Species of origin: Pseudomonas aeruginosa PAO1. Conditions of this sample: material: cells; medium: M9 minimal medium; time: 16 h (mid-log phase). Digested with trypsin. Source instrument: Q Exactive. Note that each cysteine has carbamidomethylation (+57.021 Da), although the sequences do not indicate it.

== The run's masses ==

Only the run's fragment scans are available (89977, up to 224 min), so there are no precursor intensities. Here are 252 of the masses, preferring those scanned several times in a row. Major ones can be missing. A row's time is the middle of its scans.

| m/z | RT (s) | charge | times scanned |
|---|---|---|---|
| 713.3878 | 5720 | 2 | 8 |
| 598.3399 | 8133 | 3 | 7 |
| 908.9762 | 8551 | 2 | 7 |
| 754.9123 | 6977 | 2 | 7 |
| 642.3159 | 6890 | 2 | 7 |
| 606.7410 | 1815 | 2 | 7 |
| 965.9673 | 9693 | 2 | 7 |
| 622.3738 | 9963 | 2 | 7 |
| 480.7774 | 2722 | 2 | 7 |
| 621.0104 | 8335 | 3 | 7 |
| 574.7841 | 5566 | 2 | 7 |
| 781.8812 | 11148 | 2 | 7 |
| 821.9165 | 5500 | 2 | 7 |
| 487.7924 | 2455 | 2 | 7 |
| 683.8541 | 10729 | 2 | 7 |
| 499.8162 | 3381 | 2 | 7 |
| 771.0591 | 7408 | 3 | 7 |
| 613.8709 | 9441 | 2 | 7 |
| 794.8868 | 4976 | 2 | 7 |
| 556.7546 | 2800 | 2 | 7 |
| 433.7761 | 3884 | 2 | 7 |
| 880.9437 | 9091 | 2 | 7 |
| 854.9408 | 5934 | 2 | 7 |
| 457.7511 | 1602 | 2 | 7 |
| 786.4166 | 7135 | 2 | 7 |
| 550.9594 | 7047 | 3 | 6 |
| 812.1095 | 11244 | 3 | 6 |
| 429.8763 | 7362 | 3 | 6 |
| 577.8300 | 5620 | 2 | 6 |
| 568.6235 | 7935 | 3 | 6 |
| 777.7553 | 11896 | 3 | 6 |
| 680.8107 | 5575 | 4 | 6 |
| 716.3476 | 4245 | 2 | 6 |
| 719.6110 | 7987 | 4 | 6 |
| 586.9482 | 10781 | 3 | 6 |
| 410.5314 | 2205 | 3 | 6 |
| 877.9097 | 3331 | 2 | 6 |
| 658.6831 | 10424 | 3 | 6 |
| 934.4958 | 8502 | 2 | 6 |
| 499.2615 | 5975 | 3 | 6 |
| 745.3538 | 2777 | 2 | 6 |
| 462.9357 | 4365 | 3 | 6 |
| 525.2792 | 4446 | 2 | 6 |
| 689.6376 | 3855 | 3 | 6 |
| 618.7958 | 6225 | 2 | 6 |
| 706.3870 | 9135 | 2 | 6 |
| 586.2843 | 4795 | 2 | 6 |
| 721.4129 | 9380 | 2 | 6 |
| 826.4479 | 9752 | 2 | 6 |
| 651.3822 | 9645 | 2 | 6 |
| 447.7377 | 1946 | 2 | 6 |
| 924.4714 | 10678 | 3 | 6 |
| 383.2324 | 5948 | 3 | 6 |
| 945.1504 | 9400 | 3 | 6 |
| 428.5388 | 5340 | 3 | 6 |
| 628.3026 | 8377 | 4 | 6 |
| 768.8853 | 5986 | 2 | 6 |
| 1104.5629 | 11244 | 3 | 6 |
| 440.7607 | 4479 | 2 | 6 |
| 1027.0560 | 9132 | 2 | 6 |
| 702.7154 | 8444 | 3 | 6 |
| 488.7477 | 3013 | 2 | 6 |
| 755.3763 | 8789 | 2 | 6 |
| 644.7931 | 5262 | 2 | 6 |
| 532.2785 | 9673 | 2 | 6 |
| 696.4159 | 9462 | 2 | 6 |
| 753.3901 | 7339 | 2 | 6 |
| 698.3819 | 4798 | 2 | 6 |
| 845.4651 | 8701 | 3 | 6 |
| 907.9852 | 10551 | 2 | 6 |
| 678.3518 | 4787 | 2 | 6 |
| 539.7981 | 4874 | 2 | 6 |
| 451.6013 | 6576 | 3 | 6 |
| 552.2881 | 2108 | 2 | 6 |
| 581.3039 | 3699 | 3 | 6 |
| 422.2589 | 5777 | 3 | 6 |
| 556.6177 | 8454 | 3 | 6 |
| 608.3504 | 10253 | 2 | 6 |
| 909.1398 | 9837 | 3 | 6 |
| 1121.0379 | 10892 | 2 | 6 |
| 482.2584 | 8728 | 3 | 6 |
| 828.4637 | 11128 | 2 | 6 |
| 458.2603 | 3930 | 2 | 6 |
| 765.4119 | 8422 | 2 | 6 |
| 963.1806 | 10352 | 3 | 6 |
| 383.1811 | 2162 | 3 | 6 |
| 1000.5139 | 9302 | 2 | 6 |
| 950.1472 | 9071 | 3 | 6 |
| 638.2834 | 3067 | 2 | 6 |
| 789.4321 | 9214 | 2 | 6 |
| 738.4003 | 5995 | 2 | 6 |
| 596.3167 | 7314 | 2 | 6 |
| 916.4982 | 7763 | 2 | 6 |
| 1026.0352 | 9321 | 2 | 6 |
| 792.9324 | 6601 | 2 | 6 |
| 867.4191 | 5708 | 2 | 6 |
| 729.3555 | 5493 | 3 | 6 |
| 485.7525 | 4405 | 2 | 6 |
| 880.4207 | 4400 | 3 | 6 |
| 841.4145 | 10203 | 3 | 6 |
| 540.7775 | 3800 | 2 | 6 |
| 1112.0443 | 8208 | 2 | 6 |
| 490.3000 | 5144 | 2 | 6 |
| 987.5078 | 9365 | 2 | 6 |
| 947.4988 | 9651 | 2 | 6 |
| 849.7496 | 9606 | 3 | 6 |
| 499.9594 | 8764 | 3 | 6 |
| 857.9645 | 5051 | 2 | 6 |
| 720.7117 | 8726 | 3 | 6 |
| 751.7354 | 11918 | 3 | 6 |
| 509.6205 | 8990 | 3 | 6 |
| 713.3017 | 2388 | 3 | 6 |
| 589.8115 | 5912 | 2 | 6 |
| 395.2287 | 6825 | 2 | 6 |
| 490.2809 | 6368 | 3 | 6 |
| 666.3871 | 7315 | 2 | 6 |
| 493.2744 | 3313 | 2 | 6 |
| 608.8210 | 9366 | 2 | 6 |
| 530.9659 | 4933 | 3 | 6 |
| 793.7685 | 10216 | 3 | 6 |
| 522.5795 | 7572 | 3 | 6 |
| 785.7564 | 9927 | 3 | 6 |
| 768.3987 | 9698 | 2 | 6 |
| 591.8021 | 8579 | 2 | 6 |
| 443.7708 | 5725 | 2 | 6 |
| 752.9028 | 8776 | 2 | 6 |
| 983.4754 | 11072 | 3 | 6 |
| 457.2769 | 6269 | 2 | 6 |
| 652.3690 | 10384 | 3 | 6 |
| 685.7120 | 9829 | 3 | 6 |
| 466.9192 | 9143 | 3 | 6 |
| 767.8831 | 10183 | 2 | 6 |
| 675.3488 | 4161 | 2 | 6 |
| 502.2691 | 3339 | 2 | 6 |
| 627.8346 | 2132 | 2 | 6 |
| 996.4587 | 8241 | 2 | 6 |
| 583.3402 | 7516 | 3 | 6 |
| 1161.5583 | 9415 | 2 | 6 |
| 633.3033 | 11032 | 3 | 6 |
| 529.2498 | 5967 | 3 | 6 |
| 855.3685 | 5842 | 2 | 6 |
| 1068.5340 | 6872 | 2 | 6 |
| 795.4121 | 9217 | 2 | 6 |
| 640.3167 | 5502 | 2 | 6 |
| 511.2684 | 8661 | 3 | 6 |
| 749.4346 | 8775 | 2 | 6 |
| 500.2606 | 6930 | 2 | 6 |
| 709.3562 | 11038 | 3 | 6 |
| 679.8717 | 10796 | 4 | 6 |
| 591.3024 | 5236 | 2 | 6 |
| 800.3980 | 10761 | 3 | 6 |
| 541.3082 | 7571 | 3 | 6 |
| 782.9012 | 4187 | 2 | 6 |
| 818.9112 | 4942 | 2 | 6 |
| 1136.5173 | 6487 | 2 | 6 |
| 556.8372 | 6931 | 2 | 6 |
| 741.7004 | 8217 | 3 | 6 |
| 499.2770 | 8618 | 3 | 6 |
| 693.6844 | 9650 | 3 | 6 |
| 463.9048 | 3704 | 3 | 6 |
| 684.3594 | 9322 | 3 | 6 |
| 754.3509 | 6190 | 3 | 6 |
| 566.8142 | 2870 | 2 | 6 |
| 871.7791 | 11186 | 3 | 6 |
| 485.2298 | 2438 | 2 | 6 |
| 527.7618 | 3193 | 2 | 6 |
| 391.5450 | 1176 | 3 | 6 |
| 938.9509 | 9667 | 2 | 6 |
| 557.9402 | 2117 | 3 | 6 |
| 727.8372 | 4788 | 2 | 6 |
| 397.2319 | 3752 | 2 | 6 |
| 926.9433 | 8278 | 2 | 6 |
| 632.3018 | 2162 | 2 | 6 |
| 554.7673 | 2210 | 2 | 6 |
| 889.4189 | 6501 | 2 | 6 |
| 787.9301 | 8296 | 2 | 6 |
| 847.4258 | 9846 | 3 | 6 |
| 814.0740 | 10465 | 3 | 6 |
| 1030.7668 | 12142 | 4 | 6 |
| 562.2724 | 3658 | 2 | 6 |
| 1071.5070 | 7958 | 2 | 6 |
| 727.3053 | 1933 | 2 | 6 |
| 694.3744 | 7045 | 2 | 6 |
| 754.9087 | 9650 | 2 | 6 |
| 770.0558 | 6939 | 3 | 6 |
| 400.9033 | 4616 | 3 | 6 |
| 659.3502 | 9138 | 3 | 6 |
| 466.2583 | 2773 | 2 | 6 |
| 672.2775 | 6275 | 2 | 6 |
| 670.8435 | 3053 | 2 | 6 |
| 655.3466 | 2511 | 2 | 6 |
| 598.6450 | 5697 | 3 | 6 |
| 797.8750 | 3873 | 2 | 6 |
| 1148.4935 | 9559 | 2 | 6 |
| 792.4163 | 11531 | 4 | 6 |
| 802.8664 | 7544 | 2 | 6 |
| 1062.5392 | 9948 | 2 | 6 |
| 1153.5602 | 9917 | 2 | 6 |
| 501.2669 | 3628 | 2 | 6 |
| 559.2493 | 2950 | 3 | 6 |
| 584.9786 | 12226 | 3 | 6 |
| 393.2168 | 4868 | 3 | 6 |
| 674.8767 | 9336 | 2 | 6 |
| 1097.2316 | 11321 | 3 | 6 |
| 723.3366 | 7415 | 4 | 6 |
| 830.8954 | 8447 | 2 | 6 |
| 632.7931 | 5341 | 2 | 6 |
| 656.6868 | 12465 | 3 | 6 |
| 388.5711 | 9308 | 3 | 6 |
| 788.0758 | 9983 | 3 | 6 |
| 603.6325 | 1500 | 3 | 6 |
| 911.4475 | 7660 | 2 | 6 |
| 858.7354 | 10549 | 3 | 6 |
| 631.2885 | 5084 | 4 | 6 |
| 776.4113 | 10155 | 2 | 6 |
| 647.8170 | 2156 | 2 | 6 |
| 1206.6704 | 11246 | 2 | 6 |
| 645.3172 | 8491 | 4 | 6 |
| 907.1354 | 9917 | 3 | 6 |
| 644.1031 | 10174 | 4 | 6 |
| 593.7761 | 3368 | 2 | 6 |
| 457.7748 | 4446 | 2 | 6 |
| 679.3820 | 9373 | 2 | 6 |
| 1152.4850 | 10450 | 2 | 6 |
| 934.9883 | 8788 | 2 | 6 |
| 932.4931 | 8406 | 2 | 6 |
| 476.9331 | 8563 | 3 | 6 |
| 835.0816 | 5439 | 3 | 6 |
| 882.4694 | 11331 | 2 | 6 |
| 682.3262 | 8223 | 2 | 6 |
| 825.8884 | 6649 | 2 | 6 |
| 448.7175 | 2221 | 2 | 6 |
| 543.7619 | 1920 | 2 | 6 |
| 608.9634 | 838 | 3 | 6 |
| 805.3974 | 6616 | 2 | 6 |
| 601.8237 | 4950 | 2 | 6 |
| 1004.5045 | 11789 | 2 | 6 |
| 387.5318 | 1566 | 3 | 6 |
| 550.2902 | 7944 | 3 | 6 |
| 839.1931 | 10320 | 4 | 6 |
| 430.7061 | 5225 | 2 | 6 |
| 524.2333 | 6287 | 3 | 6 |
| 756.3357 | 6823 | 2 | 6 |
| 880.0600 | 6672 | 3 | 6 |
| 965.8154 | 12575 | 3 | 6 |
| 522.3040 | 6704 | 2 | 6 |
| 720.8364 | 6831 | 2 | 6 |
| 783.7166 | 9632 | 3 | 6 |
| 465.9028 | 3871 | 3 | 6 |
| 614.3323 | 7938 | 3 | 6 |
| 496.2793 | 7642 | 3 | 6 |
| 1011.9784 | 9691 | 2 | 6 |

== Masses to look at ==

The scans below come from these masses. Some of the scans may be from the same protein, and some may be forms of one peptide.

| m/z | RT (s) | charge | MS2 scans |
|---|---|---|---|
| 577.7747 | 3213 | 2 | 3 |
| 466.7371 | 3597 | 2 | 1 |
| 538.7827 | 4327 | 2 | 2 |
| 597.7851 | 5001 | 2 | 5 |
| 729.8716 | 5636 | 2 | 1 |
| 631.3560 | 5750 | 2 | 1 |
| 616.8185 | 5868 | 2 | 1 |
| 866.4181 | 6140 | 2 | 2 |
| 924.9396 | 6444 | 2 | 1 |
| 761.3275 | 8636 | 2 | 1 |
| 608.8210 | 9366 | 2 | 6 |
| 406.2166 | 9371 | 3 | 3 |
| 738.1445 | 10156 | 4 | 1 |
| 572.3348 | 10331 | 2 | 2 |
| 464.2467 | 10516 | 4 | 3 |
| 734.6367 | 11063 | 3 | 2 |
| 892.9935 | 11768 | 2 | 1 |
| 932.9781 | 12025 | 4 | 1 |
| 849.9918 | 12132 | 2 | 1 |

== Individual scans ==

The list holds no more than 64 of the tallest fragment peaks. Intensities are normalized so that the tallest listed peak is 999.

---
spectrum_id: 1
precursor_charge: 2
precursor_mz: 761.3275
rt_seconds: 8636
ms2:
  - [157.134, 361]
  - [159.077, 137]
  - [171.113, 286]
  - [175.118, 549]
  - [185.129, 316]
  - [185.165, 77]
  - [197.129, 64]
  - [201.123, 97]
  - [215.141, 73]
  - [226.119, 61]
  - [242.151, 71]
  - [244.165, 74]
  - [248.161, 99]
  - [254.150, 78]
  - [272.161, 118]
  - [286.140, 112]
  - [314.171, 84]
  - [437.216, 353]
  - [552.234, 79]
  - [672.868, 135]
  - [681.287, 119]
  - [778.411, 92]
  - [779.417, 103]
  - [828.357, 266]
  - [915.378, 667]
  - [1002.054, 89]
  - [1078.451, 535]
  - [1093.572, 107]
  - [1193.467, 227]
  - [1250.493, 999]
Peaks accounted for: b2 = 159.077, internal GI = 171.113, y1 = 175.118, a3 = 244.165, b3-H2O = 254.150, b3 = 272.161, internal IGD = 286.140, y3 = 437.216, y4 = 552.234, y5 = 681.287, y6 = 828.357, y7 = 915.378, y8 = 1078.451, y9 = 1193.467, y10 = 1250.493
Ranked matches:
#1 TGIGDYSFEDFDR [almost certain, 99%]
Source protein: Probable cytochrome c (PA2266, Q9I1K7)

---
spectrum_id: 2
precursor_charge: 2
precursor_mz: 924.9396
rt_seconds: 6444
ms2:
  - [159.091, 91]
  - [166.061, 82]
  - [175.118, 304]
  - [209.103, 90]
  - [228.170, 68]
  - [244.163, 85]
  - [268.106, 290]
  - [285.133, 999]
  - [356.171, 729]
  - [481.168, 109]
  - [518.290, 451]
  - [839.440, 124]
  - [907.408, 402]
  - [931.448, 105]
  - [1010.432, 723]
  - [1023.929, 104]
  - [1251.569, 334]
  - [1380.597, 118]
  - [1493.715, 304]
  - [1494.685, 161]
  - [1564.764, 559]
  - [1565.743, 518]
Peaks accounted for: y1 = 175.118, internal HA = 209.103, b2 = 285.133, b3 = 356.171, b7 = 839.440, y8 = 1010.432, y10 = 1251.569, y12 = 1493.715, y13 = 1564.764
Ranked matches:
#1 FHAIELQPYSEEETR [highly likely, 90%]
Source protein: SPOR domain-containing protein (PA5037, Q9HUD4)

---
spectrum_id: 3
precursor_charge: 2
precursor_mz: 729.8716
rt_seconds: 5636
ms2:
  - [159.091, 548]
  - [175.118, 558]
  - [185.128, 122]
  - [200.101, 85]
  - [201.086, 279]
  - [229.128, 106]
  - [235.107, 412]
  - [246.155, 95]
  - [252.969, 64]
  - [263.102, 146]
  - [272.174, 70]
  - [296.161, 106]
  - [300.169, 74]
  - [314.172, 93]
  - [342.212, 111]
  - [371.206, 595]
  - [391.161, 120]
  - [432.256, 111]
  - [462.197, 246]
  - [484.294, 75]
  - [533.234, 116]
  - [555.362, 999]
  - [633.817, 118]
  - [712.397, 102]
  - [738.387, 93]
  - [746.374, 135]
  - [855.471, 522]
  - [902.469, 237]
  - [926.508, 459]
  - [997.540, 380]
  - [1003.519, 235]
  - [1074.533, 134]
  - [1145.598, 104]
Peaks accounted for: y1 = 175.118, internal LA = 185.128, internal QA = 200.101, y2-NH3 = 229.128, a2 = 235.107, y2 = 246.155, b2 = 263.102, y3-NH3 = 342.212, b3 = 391.161, b4 = 462.197, b5 = 533.234, y5 = 555.362, y8 = 855.471, y9 = 926.508, y10 = 997.540
Ranked matches:
#1 DFQAAAGQDPVLAR [almost certain, 99%]
Source protein: Probable cytochrome c (PA2266, Q9I1K7)
Further peaks fit a co-eluting peptide: EALAATGVQADLSGR, charge 2, m/z 729.88; its peaks: b2 = 201.086, b3 = 314.172, y4 = 432.256, y7 = 746.374, y9 = 902.469, y10 = 1003.519

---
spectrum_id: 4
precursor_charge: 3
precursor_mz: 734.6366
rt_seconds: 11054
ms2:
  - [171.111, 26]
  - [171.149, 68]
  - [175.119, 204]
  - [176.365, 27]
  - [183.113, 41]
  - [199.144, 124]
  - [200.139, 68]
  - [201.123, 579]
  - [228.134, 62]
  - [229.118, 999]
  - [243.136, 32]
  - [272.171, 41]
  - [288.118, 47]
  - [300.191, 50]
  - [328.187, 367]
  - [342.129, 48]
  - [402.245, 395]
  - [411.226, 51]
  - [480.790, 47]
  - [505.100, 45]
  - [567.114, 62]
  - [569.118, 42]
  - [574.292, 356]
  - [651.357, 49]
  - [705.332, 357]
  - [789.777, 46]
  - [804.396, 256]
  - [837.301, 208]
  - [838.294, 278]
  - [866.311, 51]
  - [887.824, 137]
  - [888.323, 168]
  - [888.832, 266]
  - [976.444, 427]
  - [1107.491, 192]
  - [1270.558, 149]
Peaks accounted for: nothing assigned
Ranked matches: no confident match

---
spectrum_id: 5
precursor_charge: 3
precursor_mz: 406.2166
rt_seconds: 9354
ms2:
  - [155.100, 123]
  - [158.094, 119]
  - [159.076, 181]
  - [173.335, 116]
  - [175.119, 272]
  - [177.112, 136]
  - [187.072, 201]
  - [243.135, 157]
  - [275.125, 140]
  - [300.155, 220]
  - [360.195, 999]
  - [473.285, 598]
Peaks accounted for: y1-NH3 = 158.094, a2 = 159.076, y1 = 175.119, b2 = 187.072, internal IE = 243.135, b3 = 300.155, y3 = 360.195, y4 = 473.285
Ranked matches:
#1 DALIEAMLANR [almost certain, 99%]
Source protein: SPOR domain-containing protein (PA5037, Q9HUD4)

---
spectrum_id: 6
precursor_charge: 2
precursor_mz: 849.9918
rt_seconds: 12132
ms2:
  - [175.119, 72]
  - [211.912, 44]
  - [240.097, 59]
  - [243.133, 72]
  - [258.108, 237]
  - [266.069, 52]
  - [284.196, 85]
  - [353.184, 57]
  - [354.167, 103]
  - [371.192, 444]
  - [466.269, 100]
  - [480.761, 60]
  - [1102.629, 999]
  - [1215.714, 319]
Peaks accounted for: y1 = 175.119, b2-H2O = 240.097, internal EL = 243.133, b2 = 258.108, b3-H2O = 353.184, b3-NH3 = 354.167, b3 = 371.192, b4-H2O = 466.269, y9 = 1102.629, y10 = 1215.714
Ranked matches:
#1 QELILPAYLEQLLR [highly likely, 90%]
Source protein: Restriction endonuclease subunit S (PA2734, Q9I0A8)

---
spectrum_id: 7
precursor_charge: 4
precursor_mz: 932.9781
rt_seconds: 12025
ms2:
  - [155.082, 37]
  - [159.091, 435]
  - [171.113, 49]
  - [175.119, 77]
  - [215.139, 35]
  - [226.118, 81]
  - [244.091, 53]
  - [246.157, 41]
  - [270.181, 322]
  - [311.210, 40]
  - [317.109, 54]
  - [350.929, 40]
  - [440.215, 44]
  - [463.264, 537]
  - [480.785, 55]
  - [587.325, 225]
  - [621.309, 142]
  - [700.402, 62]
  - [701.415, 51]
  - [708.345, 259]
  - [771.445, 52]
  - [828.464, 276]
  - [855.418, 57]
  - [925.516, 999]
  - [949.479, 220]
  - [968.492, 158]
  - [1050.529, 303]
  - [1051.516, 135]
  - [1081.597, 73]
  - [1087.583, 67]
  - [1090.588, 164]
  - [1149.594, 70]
Peaks accounted for: internal PG = 155.082, imm W = 159.091, internal GI = 171.113, y1 = 175.119, a2 = 215.139, internal PGA = 226.118, y2 = 246.157, internal SND = 317.109, y9 2+ = 463.264, y5 = 587.325, y6 = 700.402, y7 = 771.445, y8 = 828.464, b9 = 855.418, y9 = 925.516, b10 = 968.492, b11 = 1081.597
Ranked matches:
#1 LEGAGQGIELISNDLLVDIHEQSEGWPGAINQVAR [highly likely, 90%]
Source protein: SPOR domain-containing protein (PA5037, Q9HUD4)

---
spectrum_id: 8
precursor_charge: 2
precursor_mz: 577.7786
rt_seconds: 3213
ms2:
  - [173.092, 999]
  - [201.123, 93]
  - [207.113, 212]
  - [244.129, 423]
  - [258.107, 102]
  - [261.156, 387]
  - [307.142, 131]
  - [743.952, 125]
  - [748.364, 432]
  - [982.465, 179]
Peaks accounted for: b2 = 173.092, b3 = 244.129, internal QE = 258.107, y2 = 261.156, y6 = 748.364, y8 = 982.465
Ranked matches:
#1 TAAYMQEVNK [highly likely, 90%]
Source protein: Restriction endonuclease subunit S (PA2734, Q9I0A8)

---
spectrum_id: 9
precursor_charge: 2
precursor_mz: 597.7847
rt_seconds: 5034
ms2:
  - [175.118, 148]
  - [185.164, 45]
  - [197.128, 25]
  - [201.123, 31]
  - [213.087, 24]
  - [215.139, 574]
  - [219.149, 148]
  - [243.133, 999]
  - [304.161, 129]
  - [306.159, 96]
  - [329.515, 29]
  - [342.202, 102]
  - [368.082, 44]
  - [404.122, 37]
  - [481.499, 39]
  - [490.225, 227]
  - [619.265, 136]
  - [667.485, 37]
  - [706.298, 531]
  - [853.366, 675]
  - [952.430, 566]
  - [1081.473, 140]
Peaks accounted for: y1 = 175.118, a2 = 215.139, b2 = 243.133, y2 = 304.161, b3 = 342.202, y4 = 490.225, y5 = 619.265, y6 = 706.298, y7 = 853.366, y8 = 952.430, y9 = 1081.473
Ranked matches:
#1 LEVFSEGEER [almost certain, 99%]
Source protein: SPOR domain-containing protein (PA5037, Q9HUD4)

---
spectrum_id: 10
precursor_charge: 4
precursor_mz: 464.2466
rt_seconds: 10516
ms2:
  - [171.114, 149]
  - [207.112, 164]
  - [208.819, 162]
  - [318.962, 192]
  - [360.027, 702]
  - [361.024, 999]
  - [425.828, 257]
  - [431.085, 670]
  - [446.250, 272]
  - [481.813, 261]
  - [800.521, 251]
Peaks accounted for: nothing assigned
Ranked matches: none found

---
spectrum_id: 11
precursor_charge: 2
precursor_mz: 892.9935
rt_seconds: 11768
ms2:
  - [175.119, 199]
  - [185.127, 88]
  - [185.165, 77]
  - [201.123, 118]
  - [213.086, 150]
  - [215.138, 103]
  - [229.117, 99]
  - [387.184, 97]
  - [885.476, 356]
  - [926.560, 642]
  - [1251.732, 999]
Peaks accounted for: y1 = 175.119, a2 = 201.123, internal PD = 213.086, b2 = 229.117, b4 = 387.184, y8 = 926.560, y11 = 1251.732
Ranked matches:
#1 VETGFPDLPILEVSLR [highly likely, 90%]
Source protein: Restriction endonuclease subunit S (PA2734, Q9I0A8)

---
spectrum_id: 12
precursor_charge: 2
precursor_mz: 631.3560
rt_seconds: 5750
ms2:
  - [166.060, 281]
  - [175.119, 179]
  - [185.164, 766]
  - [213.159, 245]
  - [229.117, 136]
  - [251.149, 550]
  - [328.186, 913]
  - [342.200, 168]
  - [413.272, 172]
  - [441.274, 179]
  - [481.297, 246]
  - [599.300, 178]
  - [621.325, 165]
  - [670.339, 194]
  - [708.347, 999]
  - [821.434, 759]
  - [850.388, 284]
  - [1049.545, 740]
Peaks accounted for: a2 = 185.164, b2 = 213.159, internal ID = 229.117, b3 = 328.186, internal IDL = 342.200, a4 = 413.272, b4 = 441.274, y7 = 621.325, y8 = 708.347, y9 = 821.434, y11 = 1049.545
Ranked matches:
#1 VIDLISSSTAGAK [highly likely, 90%]
Source protein: Restriction endonuclease subunit S (PA2734, Q9I0A8)

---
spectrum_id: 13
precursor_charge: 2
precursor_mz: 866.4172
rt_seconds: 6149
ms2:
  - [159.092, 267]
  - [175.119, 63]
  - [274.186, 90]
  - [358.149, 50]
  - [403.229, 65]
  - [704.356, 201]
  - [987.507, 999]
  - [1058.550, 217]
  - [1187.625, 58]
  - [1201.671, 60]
Peaks accounted for: imm W = 159.092, y1 = 175.119, y2 = 274.186, internal WGN = 358.149, y3 = 403.229, y6 = 704.356, y9 = 987.507, y10 = 1058.550
Ranked matches:
#1 TSWGNQAPSVSVDEVR [highly likely, 90%]
Source protein: Probable cytochrome c (PA2266, Q9I1K7)

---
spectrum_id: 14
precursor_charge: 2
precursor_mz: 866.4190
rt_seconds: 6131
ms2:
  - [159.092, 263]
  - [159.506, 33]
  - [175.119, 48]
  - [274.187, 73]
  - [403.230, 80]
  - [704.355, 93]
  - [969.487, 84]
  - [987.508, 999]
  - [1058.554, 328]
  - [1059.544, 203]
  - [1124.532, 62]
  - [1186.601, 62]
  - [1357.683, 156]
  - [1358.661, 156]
The same precursor as scan 13 and at about the same time. Shared peaks include that scan's y1, y2, y3, y6, y9 and y10.
Peaks accounted for: imm W = 159.092, y1 = 175.119, y2 = 274.187, y3 = 403.230, y6 = 704.355, y9-H2O = 969.487, y9 = 987.508, y10 = 1058.554, y11 = 1186.601, y13 = 1357.683
Ranked matches:
#1 TSWGNQAPSVSVDEVR [almost certain, 99%]
Source protein: Probable cytochrome c (PA2266, Q9I1K7)

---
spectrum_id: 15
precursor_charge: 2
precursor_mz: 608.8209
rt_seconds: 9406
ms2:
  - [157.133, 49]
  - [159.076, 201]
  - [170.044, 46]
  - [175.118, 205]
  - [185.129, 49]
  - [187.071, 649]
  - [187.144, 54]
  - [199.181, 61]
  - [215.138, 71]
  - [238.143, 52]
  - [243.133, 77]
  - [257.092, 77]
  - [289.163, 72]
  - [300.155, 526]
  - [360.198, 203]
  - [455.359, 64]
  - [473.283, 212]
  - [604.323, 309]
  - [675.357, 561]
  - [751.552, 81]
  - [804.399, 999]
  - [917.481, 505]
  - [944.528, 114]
The same neutral mass as scan 5, at another charge. Recurring here: that scan's b2, b3, y1, y3 and y4.
Peaks accounted for: internal AL-CO = 157.133, a2 = 159.076, y1 = 175.118, internal AL = 185.129, b2 = 187.071, internal IE-CO = 215.138, internal IE = 243.133, y2 = 289.163, b3 = 300.155, y3 = 360.198, y4 = 473.283, y5 = 604.323, y6 = 675.357, y7 = 804.399, y8 = 917.481
Ranked matches:
#1 DALIEAMLANR [almost certain, 99%]
Source protein: SPOR domain-containing protein (PA5037, Q9HUD4)

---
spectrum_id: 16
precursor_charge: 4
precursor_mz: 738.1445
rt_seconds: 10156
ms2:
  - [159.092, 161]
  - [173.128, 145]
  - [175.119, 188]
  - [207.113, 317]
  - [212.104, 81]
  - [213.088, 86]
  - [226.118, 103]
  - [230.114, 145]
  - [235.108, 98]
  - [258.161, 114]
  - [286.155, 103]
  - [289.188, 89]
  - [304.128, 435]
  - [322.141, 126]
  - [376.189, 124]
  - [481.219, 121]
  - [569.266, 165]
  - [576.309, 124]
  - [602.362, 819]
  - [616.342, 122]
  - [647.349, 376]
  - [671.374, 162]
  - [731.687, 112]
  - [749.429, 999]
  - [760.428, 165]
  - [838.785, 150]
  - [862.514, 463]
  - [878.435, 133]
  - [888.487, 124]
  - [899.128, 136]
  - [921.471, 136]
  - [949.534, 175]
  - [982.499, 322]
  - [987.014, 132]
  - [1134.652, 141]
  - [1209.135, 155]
Peaks accounted for: nothing assigned
Ranked matches: no confident match

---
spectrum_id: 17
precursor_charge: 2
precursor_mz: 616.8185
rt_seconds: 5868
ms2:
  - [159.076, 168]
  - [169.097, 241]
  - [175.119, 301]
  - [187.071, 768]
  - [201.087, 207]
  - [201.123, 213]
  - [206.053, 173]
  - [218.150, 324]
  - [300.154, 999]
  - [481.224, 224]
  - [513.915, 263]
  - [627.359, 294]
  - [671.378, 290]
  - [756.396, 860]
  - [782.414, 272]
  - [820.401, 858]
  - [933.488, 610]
Relative to scan 5, this peptide measures about 15.99 Da heavier. The peaks in common include scan 5's b2, b3 and y1.
Peaks accounted for: a2 = 159.076, y1 = 175.119, b2 = 187.071, internal EA = 201.087, b3 = 300.154, y6-CH4SO = 627.359, y7-CH4SO = 756.396, y7 = 820.401, y8 = 933.488
Ranked matches:
#1 DALIEAM[Oxidation]LANR [highly likely, 90%]
Source protein: SPOR domain-containing protein (PA5037, Q9HUD4)

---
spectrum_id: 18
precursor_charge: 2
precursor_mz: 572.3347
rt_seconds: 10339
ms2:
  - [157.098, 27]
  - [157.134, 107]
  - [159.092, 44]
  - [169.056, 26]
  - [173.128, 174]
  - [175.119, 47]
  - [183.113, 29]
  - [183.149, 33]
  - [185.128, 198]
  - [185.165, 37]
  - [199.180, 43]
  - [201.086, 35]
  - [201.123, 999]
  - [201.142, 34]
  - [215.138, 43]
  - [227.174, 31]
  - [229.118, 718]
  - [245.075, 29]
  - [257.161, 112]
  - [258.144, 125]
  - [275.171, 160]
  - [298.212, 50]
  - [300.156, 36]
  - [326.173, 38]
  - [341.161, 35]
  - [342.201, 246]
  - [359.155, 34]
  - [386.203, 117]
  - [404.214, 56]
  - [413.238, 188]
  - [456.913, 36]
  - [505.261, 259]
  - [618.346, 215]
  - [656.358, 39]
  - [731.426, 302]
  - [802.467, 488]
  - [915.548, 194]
Peaks accounted for: internal IA-CO = 157.134, internal IA = 185.128, internal LI-CO = 199.180, a2 = 201.123, internal LT = 215.138, internal LI = 227.174, b2 = 229.118, y2-H2O = 257.161, y2-NH3 = 258.144, y2 = 275.171, internal LIA = 298.212, b3 = 342.201, internal TEQ = 359.155, y3-H2O = 386.203, y3 = 404.214, b4 = 413.238, y4 = 505.261, y5 = 618.346, y6 = 731.426, y7 = 802.467, y8 = 915.548
Ranked matches:
#1 DLIALLTEQK [almost certain, 99%]
Source protein: Restriction endonuclease subunit S (PA2734, Q9I0A8)

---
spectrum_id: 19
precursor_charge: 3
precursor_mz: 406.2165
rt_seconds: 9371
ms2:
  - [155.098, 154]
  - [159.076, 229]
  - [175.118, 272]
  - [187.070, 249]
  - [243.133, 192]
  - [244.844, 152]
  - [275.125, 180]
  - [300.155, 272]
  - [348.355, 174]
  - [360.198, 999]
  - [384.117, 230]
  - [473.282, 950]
Same precursor as scan 5 and at about the same time. The peaks in common include that scan's b2, b3, y1, y3 and y4.
Peaks accounted for: a2 = 159.076, y1 = 175.118, b2 = 187.070, internal IE = 243.133, b3 = 300.155, y3 = 360.198, y4 = 473.282
Ranked matches:
#1 DALIEAMLANR [almost certain, 99%]
Source protein: SPOR domain-containing protein (PA5037, Q9HUD4)

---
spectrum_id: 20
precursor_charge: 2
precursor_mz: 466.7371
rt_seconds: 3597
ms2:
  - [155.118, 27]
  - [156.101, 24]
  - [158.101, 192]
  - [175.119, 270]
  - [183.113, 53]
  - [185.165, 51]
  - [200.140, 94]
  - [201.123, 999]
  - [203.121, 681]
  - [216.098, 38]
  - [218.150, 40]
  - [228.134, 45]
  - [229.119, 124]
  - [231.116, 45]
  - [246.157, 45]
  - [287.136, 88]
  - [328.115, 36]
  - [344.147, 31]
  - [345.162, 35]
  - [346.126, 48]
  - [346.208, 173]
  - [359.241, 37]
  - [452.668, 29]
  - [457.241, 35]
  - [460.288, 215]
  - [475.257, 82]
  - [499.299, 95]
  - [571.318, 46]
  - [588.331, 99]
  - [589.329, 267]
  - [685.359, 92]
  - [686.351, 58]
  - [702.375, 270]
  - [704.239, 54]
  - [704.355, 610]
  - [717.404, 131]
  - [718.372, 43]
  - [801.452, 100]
Peaks accounted for: y1 = 175.119, a2 = 201.123, b2 = 229.119, y2 = 246.157, internal DET-H2O = 328.115, b3 = 344.147, internal DET = 346.126, y3 = 359.241, y4 = 460.288, y5-H2O = 571.318, y5 = 589.329, y6-H2O = 686.351, y6 = 704.355
Ranked matches:
#1 DLDETIAR [almost certain, 99%]
Source protein: Restriction endonuclease subunit S (PA2734, Q9I0A8)
Further peaks fit a co-eluting peptide: MVNLEGAAK, charge 2, m/z 466.75; its peaks: y2 = 218.150, b2 = 231.116, b3 = 345.162, y4 = 346.208, y6 = 588.331, y7 = 702.375, y8 = 801.452

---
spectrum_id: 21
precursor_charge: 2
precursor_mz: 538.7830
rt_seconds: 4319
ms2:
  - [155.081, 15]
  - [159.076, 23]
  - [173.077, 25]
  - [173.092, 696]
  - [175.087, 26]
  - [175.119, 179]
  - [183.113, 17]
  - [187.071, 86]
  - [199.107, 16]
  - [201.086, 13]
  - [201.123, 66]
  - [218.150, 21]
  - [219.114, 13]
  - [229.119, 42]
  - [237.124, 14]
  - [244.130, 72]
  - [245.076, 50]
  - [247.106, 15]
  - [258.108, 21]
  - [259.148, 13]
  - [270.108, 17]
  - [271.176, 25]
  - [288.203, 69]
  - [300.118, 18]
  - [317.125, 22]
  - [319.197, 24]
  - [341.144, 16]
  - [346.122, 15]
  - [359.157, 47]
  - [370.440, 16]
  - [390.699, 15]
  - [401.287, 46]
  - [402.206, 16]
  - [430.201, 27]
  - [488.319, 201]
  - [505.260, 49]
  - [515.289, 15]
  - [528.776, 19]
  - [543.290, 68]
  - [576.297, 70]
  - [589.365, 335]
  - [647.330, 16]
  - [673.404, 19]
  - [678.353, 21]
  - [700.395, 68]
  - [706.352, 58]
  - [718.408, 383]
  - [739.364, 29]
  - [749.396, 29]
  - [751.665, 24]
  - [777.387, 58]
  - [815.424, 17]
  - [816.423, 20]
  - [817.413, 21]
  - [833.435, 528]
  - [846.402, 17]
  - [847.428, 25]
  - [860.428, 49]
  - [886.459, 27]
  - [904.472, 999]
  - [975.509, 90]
Peaks accounted for: b2-H2O = 155.081, internal AD-CO = 159.076, b2 = 173.092, y1 = 175.119, internal SL-H2O = 183.113, internal AD = 187.071, internal SL = 201.123, b3 = 244.130, internal DE = 245.076, internal AAD = 258.108, y2-NH3 = 271.176, y2 = 288.203, b4-H2O = 341.144, internal DET = 346.122, b4 = 359.157, y3 = 401.287, y4 = 488.319, y5 = 589.365, y6-H2O = 700.395, y6 = 718.408, y7-H2O = 815.424, y7 = 833.435, y8-H2O = 886.459, y8 = 904.472, y9 = 975.509
Ranked matches:
#1 TAADETSLLR [almost certain, 99%]
Source protein: SPOR domain-containing protein (PA5037, Q9HUD4)

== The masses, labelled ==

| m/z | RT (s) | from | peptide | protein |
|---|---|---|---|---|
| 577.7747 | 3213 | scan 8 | TAAYMQEVNK | Restriction endonuclease subunit S (Q9I0A8) |
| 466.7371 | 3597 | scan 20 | DLDETIAR | Restriction endonuclease subunit S (Q9I0A8) |
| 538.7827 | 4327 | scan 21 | TAADETSLLR | SPOR domain-containing protein (Q9HUD4) |
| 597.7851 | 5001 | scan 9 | LEVFSEGEER | SPOR domain-containing protein (Q9HUD4) |
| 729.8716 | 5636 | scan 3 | DFQAAAGQDPVLAR | Probable cytochrome c (Q9I1K7) |
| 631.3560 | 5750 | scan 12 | VIDLISSSTAGAK | Restriction endonuclease subunit S (Q9I0A8) |
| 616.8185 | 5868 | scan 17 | DALIEAM[Oxidation]LANR | SPOR domain-containing protein (Q9HUD4) |
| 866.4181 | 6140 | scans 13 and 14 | TSWGNQAPSVSVDEVR | Probable cytochrome c (Q9I1K7) |
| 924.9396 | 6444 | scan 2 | FHAIELQPYSEEETR | SPOR domain-containing protein (Q9HUD4) |
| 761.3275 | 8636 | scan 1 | TGIGDYSFEDFDR | Probable cytochrome c (Q9I1K7) |
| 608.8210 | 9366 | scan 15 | DALIEAMLANR | SPOR domain-containing protein (Q9HUD4) |
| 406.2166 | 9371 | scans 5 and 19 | DALIEAMLANR | SPOR domain-containing protein (Q9HUD4) |
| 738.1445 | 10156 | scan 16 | unassigned | - |
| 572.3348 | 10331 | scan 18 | DLIALLTEQK | Restriction endonuclease subunit S (Q9I0A8) |
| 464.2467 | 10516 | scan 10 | unassigned | - |
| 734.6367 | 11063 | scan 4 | unassigned | - |
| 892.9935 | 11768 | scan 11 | VETGFPDLPILEVSLR | Restriction endonuclease subunit S (Q9I0A8) |
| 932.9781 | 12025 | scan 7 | LEGAGQGIELISNDLLVDIHEQSEGWPGAINQVAR | SPOR domain-containing protein (Q9HUD4) |
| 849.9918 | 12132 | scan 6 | QELILPAYLEQLLR | Restriction endonuclease subunit S (Q9I0A8) |

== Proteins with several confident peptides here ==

- Scans 1, 3, 13 and 14: 3 peptides of Probable cytochrome c (PA2266, Q9I1K7). These scans cover residues 76-88, 164-177 and 399-414 of its 439 residues.
- Scans 2, 5, 7, 9, 15, 17, 19 and 21: 5 peptides of SPOR domain-containing protein (PA5037, Q9HUD4). These scans cover residues 88-97, 171-195 and 202-247 of its 551 residues.
- Scans 6, 8, 11, 12, 18 and 20: 6 peptides of Restriction endonuclease subunit S (PA2734, Q9I0A8). These scans cover residues 12-27, 103-112, 165-174, 298-311, 315-327 and 362-369 of its 431 residues.